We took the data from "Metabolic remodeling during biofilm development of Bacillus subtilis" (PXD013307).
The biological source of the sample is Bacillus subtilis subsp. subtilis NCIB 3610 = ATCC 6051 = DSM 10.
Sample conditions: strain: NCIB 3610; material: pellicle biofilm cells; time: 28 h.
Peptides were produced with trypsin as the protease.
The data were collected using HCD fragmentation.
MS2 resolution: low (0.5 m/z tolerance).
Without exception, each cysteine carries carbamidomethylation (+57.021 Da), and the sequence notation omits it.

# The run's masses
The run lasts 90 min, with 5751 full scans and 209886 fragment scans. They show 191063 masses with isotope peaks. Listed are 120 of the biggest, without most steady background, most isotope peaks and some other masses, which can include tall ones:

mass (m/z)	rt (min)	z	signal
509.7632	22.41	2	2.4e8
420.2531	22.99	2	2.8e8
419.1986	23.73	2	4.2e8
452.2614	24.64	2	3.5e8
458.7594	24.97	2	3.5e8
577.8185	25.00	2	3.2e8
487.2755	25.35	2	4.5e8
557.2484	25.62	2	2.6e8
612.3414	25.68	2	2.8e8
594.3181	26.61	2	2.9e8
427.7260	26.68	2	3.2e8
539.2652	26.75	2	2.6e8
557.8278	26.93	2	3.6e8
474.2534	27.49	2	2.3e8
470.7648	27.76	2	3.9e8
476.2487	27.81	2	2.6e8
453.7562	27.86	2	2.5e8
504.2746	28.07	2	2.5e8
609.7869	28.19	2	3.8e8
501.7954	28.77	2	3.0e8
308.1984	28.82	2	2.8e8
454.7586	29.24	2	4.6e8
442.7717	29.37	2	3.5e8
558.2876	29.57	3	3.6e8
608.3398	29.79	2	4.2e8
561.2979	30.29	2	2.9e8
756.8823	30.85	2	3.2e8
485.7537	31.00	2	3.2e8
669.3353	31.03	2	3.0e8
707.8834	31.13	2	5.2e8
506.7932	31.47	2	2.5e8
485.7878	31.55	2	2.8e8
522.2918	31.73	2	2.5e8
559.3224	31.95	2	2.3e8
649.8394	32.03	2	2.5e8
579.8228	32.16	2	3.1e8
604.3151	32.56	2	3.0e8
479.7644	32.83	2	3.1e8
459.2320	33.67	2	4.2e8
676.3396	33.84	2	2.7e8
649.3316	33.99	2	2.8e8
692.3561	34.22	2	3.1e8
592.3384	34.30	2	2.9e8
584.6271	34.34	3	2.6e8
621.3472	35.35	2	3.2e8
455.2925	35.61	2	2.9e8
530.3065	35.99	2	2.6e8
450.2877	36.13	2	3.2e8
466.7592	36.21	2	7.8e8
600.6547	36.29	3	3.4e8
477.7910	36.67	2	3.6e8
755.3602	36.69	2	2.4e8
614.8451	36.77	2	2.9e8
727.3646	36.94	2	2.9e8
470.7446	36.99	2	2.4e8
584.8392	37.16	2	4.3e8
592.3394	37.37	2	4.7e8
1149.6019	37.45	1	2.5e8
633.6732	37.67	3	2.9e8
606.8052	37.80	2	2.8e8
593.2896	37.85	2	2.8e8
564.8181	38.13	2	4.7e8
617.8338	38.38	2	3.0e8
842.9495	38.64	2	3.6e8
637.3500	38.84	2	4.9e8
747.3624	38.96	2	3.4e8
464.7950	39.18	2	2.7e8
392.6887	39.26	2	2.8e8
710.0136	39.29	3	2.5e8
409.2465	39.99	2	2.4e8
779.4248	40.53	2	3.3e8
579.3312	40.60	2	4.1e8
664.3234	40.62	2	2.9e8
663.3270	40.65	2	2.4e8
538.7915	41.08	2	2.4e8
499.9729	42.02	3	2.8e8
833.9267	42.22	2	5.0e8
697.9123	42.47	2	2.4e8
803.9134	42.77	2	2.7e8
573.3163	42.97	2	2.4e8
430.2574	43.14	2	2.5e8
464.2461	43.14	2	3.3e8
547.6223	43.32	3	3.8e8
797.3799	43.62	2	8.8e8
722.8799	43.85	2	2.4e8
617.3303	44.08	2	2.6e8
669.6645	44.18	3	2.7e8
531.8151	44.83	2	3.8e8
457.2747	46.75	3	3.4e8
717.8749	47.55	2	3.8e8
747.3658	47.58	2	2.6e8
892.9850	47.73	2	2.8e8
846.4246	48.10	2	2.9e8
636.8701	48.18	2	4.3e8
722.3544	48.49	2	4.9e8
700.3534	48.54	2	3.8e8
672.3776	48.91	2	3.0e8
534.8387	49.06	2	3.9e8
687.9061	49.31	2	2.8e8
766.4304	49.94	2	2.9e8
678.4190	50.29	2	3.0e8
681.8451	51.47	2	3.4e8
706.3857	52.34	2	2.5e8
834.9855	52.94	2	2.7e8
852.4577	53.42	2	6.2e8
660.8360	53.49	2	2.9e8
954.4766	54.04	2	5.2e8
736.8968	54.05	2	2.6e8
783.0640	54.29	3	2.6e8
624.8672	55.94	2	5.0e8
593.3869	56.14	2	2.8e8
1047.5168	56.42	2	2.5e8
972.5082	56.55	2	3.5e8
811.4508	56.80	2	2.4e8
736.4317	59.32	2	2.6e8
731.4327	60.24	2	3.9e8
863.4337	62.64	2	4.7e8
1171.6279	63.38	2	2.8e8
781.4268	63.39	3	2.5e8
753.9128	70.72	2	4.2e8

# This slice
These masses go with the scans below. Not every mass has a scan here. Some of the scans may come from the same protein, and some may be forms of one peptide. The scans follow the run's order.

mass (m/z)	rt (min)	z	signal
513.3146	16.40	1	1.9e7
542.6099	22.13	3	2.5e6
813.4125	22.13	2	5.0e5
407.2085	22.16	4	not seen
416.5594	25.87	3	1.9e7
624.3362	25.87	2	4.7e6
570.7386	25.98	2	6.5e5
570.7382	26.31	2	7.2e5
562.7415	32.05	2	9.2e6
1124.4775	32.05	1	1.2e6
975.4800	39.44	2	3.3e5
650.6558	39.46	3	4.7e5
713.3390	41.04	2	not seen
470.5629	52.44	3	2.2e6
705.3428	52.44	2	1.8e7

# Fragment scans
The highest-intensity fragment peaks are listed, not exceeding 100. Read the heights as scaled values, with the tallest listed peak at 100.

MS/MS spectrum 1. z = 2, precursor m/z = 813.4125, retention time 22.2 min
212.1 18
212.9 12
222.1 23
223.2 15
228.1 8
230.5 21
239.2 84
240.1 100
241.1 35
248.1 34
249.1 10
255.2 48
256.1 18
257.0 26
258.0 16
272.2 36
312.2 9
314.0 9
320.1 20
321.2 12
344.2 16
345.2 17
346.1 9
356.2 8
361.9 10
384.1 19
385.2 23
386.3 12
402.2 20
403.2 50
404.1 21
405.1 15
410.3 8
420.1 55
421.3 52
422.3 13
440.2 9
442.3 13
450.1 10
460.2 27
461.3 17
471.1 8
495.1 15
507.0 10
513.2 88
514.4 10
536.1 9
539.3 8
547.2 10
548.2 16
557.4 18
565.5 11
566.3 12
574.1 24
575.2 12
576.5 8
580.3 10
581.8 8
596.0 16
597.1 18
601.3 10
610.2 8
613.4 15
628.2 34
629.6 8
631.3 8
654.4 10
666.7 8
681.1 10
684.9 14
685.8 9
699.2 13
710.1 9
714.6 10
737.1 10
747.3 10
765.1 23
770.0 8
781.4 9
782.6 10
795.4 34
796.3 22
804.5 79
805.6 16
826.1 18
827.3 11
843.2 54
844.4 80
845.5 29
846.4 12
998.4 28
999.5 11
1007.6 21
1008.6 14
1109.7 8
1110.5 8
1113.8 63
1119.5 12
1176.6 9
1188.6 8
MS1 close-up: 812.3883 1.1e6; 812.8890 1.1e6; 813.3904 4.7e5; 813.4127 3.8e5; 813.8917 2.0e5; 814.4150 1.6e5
Matched peaks:
- y2, 272.2
- y3, 385.2
- y4, 513.2
- y5, 628.2
- y10, 1119.5
- y11, 1176.6
- b2, 256.1
- b10, 998.4
- b2-NH3, 239.2
- b6-NH3, 547.2
- a2, 228.1
- b4 or y8²⁺, 450.1
- precursor-H2O²⁺, 804.5
- y4+i, 514.4
- b10+i, 999.5
Ranking:
1) VRGHGGYVGDDQIPR, probability 0.99
From: 1,4-dihydroxy-2-naphthoyl-CoA synthase (menB, P23966)

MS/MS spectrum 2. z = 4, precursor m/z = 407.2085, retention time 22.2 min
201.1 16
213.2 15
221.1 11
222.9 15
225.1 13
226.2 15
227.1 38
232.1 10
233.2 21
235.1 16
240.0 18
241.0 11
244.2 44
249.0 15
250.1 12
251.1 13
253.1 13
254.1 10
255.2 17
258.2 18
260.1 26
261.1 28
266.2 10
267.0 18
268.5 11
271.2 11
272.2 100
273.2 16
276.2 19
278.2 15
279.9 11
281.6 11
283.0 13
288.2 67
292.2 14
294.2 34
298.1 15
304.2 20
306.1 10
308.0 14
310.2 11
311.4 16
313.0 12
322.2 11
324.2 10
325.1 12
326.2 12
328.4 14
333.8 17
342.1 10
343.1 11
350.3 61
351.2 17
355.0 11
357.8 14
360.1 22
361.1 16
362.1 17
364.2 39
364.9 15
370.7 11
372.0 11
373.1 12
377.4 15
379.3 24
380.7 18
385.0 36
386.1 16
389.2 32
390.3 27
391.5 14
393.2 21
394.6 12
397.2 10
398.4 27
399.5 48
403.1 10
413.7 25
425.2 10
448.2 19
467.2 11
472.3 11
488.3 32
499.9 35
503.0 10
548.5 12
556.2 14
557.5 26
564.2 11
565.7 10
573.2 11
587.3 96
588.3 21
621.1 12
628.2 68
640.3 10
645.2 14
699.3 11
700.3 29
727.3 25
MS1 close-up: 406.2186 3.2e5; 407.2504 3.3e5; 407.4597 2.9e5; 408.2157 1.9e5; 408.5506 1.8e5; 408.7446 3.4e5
Same neutral mass as scan 1, in a different charge state and at about the same time. Shared peaks include that scan's y2, y3 and y5.
Matched peaks:
- y2, 272.2
- y3, 385.0
- y5, 628.2
- b3, 313.0
- b6, 564.2
- b7, 727.3
- b7²⁺, 364.2
- b8²⁺, 413.7
- b10²⁺, 499.9
Ranking:
1) VRGHGGYVGDDQIPR, probability 0.99
From: 1,4-dihydroxy-2-naphthoyl-CoA synthase (menB, P23966)

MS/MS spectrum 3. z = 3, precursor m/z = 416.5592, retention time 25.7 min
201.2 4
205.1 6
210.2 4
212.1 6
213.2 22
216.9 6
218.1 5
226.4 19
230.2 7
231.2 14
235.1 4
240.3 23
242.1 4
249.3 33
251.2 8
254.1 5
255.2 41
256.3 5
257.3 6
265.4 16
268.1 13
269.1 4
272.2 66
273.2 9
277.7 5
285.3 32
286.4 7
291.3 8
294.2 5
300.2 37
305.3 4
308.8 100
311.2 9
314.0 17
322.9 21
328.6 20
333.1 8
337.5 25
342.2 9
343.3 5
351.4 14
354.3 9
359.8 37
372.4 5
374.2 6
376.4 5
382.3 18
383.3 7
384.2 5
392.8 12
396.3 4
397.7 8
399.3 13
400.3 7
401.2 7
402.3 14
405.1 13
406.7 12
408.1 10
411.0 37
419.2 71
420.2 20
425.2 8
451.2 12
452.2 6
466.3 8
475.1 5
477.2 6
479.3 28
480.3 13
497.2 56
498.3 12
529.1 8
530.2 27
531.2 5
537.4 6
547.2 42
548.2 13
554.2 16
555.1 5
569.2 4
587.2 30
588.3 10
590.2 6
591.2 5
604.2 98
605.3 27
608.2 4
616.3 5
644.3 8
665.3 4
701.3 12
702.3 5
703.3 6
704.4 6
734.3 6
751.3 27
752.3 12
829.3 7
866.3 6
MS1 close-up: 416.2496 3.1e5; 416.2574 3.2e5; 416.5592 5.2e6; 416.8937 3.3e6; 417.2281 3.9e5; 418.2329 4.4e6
Matched peaks:
- y2, 272.2
- y3, 419.2
- y4, 547.2
- y5, 604.2
- y6, 751.3
- y7, 866.3
- b2, 285.3
- b3, 382.3
- b4, 497.2
- b4²⁺, 249.3
- b5, 644.3
- b5²⁺, 322.9
- b6, 701.3
- b6²⁺, 351.4
- y2-H2O, 254.1
- y4-NH3, 530.2
- b2-NH3, 268.1
- b4-H2O, 479.3
- b6-H2O²⁺, 342.2
- a3, 354.3
- y3+i, 420.2
- b4+i, 498.3
- y4-NH3+i, 531.2
- y4+i, 548.2
- y5+i, 605.3
- b6+i, 702.3
- y6+i, 752.3
Ranking:
1) RKPDFGQFPR, probability 0.99
From: 1,4-dihydroxy-2-naphthoyl-CoA synthase (menB, P23966)

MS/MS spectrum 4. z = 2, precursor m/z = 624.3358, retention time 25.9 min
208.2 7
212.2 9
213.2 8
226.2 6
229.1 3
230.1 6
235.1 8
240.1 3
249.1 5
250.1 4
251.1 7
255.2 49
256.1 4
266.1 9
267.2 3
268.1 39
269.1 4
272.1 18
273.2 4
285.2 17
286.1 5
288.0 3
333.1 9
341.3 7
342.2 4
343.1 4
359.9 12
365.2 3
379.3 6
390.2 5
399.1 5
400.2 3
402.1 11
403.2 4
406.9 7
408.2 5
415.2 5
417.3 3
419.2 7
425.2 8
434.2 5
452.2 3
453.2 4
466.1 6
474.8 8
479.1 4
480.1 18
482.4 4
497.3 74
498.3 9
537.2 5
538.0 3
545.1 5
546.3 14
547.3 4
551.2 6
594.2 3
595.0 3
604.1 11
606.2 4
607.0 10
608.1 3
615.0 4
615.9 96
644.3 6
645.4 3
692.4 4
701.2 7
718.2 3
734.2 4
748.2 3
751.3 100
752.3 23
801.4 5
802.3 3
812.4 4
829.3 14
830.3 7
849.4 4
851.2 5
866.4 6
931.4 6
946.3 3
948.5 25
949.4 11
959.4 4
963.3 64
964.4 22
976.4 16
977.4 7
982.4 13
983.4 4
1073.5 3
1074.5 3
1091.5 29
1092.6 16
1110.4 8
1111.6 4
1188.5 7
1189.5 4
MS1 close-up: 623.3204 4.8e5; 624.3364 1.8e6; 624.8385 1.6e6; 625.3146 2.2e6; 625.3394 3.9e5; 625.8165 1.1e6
Same neutral mass as scan 3, in a different charge state and at about the same time. Shared peaks include that scan's b4, b5, b6, y2, y3, y5, y6 and y7.
Matched peaks:
- y2, 272.1
- y3, 419.2
- y5, 604.1
- y6, 751.3
- y7, 866.4
- y8, 963.3
- y9, 1091.5
- y9²⁺, 546.3
- b2, 285.2
- b4, 497.3
- b5, 644.3
- b6, 701.2
- b7, 829.3
- b8, 976.4
- y2-NH3, 255.2
- y3-NH3, 402.1
- y6-NH3, 734.2
- y8-NH3, 946.3
- b2-NH3, 268.1
- b3-NH3, 365.2
- b4-H2O, 479.1
- b4-NH3, 480.1
- b8-NH3, 959.4
- a8, 948.5
- y3-NH3+i, 403.2
- b4+i, 498.3
- b5+i, 645.4
- y6+i, 752.3
- b7+i, 830.3
- y8+i, 964.4
- b8+i, 977.4
- y9+i, 1092.6
Ranking:
1) RKPDFGQFPR, probability 0.99
From: 1,4-dihydroxy-2-naphthoyl-CoA synthase (menB, P23966)

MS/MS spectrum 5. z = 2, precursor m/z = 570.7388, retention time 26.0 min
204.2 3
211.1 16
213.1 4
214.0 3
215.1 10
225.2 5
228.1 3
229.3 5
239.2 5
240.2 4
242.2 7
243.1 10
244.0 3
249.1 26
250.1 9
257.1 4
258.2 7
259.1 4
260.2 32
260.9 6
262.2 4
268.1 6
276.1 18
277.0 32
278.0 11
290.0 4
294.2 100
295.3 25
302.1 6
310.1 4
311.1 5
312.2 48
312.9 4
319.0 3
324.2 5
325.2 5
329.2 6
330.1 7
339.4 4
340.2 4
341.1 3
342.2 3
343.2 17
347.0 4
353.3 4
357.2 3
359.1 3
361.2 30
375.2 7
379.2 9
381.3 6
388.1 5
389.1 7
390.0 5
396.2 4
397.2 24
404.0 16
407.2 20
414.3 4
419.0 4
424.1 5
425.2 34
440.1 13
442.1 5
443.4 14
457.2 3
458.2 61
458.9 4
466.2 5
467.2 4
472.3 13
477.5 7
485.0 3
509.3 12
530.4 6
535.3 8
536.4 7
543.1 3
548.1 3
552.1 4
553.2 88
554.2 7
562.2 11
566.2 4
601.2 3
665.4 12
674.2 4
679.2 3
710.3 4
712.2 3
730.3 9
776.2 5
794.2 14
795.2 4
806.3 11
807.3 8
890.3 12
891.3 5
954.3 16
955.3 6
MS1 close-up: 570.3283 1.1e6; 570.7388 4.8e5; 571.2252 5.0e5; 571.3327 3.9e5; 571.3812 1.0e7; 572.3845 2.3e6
Matched peaks:
- y2, 276.1
- y3, 389.1
- y5, 665.4
- y6, 794.2
- y7, 954.3
- b2, 347.0
- y6-H2O, 776.2
- b3-H2O, 458.2
- a2, 319.0
- y6+i, 795.2
- y7+i, 955.3
Ranking:
1) WCEEM(ox)LEK, probability 0.98
From: 1,4-dihydroxy-2-naphthoyl-CoA synthase (menB, P23966)

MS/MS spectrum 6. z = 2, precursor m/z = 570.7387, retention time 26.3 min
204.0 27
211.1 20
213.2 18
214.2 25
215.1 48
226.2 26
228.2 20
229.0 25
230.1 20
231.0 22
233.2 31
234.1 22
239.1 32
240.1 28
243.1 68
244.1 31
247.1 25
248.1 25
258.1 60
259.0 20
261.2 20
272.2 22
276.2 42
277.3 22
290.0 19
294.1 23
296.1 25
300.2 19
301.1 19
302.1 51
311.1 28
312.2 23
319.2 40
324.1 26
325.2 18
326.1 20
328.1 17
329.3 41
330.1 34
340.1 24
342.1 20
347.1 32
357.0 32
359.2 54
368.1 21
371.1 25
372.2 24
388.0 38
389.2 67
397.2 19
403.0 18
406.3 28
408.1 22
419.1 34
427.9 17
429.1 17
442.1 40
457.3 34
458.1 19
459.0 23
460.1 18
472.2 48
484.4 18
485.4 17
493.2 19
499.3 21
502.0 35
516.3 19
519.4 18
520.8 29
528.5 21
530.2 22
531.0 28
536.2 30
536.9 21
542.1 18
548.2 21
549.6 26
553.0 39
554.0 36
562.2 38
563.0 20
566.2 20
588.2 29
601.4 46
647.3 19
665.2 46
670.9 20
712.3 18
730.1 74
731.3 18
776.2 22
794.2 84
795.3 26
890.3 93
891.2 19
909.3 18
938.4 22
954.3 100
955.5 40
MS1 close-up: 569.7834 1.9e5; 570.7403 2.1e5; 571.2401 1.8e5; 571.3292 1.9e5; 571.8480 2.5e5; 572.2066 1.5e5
Same precursor as scan 5 and at about the same time. The peaks in common include that scan's b2, y2, y3, y5, y6 and y7.
Matched peaks:
- y2, 276.2
- y3, 389.2
- y4, 536.2
- y5, 665.2
- y6, 794.2
- y7, 954.3
- b2, 347.1
- y3-H2O, 371.1
- y5-H2O, 647.3
- a2, 319.2
- y6+i, 795.3
- y7+i, 955.5
Ranking:
1) WCEEM(ox)LEK, probability 0.99
From: 1,4-dihydroxy-2-naphthoyl-CoA synthase (menB, P23966)

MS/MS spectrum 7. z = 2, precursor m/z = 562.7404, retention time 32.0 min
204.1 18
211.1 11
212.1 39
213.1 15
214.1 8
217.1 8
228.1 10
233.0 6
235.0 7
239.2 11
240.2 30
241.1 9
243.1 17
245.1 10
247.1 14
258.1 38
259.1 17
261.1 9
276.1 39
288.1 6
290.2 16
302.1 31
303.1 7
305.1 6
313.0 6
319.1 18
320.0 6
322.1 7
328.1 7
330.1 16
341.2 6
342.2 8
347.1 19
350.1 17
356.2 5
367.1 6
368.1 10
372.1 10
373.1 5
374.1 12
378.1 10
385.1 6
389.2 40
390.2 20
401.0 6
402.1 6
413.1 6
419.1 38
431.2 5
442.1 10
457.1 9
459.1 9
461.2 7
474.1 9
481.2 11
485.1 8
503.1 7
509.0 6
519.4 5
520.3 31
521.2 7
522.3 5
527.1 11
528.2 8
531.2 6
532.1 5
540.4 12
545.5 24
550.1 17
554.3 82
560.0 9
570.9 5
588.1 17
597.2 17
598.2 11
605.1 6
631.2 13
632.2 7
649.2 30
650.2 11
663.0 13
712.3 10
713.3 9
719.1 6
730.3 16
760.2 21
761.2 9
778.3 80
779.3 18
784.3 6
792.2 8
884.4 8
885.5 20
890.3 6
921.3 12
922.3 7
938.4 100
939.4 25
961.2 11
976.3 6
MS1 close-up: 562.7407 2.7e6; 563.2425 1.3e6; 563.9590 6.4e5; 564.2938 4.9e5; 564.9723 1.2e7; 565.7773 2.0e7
Relative to scan 6, the neutral mass is about 16.00 Da lighter. The peaks in common include that scan's b2, y2 and y3. Moved by the same mass: scan 6's y4 to 520.3, y5 to 649.2, y6 to 778.3, y7 to 938.4.
Matched peaks:
- y2, 276.1
- y3, 389.2
- y4, 520.3
- y5, 649.2
- y6, 778.3
- y7, 938.4
- b2, 347.1
- b4, 605.1
- y2-H2O, 258.1
- y4-NH3, 503.1
- y7-NH3, 921.3
- a2, 319.1
- y4+i, 521.2
- y5+i, 650.2
- y6+i, 779.3
- y7-NH3+i, 922.3
- y7+i, 939.4
Ranking:
1) WCEEMLEK, probability 0.99
From: 1,4-dihydroxy-2-naphthoyl-CoA synthase (menB, P23966)

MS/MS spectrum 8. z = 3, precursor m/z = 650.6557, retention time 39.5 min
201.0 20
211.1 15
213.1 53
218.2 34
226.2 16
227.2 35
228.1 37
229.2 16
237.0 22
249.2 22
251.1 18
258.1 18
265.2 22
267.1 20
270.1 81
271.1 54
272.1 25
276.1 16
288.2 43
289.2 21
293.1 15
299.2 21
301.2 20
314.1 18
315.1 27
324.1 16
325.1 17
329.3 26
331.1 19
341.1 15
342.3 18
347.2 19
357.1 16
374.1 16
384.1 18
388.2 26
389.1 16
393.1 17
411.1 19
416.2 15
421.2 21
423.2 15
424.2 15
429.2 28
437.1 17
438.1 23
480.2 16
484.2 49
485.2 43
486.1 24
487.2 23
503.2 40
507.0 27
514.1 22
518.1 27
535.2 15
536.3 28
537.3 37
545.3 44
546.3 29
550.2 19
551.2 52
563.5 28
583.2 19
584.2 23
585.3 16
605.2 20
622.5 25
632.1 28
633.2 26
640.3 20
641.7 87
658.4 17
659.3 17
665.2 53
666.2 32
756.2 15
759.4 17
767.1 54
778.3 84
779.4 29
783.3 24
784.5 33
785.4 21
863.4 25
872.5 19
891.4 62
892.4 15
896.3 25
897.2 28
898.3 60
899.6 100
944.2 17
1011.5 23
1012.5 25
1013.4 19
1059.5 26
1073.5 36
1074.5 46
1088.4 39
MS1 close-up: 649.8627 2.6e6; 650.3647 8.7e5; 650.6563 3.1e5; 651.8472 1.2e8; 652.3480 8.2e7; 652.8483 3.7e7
Matched peaks:
- y2, 218.2
- y3, 331.1
- y4, 388.2
- y5, 503.2
- y6, 666.2
- y8, 896.3
- y9, 1059.5
- y15²⁺, 897.2
- b2, 258.1
- b3, 421.2
- b3²⁺, 211.1
- b5, 665.2
- b6, 778.3
- b7, 891.4
- y2-NH3, 201.0
- y3-NH3, 314.1
- a3, 393.1
- a7, 863.4
- b6+i, 779.4
- b7+i, 892.4
Ranking:
1) RTYDEILYETYN(deam)GIAK, probability 0.95
From: 1,4-dihydroxy-2-naphthoyl-CoA synthase (menB, P23966)

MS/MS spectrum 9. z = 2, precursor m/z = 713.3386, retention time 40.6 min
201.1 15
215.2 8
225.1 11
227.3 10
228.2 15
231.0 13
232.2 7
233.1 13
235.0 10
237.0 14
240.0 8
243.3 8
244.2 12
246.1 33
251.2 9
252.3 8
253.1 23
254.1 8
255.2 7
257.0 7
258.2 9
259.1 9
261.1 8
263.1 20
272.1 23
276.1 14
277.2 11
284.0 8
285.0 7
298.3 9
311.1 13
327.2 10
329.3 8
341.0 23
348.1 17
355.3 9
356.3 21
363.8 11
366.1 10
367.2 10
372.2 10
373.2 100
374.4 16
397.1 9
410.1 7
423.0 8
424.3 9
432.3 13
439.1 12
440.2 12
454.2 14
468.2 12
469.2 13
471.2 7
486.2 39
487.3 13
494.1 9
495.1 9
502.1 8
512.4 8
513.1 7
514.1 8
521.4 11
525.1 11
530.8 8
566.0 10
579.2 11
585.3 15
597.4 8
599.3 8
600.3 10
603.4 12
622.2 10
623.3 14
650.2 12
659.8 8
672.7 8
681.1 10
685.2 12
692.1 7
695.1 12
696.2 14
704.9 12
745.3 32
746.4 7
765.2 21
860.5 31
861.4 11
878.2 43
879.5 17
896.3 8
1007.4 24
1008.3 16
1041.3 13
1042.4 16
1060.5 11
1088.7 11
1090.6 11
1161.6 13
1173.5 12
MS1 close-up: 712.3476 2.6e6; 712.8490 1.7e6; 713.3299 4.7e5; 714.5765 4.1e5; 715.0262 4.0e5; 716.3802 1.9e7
Matched peaks:
- y2, 246.1
- y4, 432.3
- y5, 579.2
- y6, 650.2
- y7, 765.2
- y8, 878.2
- b2, 201.1
- b3, 272.1
- y9-H2O, 1007.4
- a3, 244.2
- a4, 373.2
- y9-H2O+i, 1008.3
Ranking:
1) TVAEM(ox)IDAFADAR, probability 0.99
From: 1,4-dihydroxy-2-naphthoyl-CoA synthase (menB, P23966)

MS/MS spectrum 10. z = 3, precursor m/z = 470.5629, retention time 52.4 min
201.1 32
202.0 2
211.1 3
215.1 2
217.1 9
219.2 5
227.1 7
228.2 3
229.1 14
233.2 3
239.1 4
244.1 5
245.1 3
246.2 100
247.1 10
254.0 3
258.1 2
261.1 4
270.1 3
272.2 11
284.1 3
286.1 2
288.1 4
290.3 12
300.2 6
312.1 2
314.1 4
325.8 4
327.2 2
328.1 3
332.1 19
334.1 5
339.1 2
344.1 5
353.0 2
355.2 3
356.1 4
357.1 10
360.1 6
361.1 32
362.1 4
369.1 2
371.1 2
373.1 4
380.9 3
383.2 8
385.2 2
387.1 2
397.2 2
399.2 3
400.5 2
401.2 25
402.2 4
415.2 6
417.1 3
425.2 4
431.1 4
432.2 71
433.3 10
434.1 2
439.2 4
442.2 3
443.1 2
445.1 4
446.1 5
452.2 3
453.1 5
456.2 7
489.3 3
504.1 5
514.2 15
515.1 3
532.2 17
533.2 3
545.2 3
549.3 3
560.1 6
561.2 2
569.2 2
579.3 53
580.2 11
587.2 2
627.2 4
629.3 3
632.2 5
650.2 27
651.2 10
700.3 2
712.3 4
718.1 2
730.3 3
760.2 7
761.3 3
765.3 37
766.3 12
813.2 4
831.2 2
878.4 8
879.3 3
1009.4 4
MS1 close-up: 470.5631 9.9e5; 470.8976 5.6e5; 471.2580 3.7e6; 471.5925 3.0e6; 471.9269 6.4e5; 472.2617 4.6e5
Relative to scan 9, the neutral mass is about 16.00 Da lighter. Recurring here: that scan's b2, b3, y2, y4, y5, y6, y7 and y8.
Matched peaks:
- y2, 246.2
- y3, 361.1
- y4, 432.2
- y5, 579.3
- y5²⁺, 290.3
- y6, 650.2
- y7, 765.3
- y8, 878.4
- y9, 1009.4
- b2, 201.1
- b3, 272.2
- b4, 401.2
- b5, 532.2
- b7, 760.2
- y2-NH3, 229.1
- b5-H2O, 514.2
- a3, 244.1
- y7²⁺ or b4-H2O, 383.2
- y3+i, 362.1
- b4+i, 402.2
- y4+i, 433.3
- b5-H2O+i, 515.1
- b5+i, 533.2
- y5+i, 580.2
- y6+i, 651.2
- b7+i, 761.3
- y7+i, 766.3
- y8+i, 879.3
Ranking:
1) TVAEMIDAFADAR, probability 0.99
From: 1,4-dihydroxy-2-naphthoyl-CoA synthase (menB, P23966)

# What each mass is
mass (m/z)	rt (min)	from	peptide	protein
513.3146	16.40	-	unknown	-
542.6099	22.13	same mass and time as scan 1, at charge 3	VRGHGGYVGDDQIPR	menB
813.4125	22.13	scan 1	VRGHGGYVGDDQIPR	menB
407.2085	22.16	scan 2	VRGHGGYVGDDQIPR	menB
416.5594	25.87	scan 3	RKPDFGQFPR	menB
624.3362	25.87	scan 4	RKPDFGQFPR	menB
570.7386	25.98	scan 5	WCEEM(ox)LEK	menB
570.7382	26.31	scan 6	WCEEM(ox)LEK	menB
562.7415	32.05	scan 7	WCEEMLEK	menB
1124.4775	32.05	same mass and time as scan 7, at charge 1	WCEEMLEK	menB
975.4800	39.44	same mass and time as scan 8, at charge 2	RTYDEILYETYN(deam)GIAK	menB
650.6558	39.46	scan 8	RTYDEILYETYN(deam)GIAK	menB
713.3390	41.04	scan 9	TVAEM(ox)IDAFADAR	menB
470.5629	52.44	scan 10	TVAEMIDAFADAR	menB
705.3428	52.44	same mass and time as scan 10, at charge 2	TVAEMIDAFADAR	menB

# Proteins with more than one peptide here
- Scans 1, 2, 3, 4, 5, 6, 7, 8, 9 and 10: 5 peptides of 1,4-dihydroxy-2-naphthoyl-CoA synthase (menB, P23966). These scans cover residues 8-23, 39-51, 77-91, 203-210 and 260-269 of its 271 residues.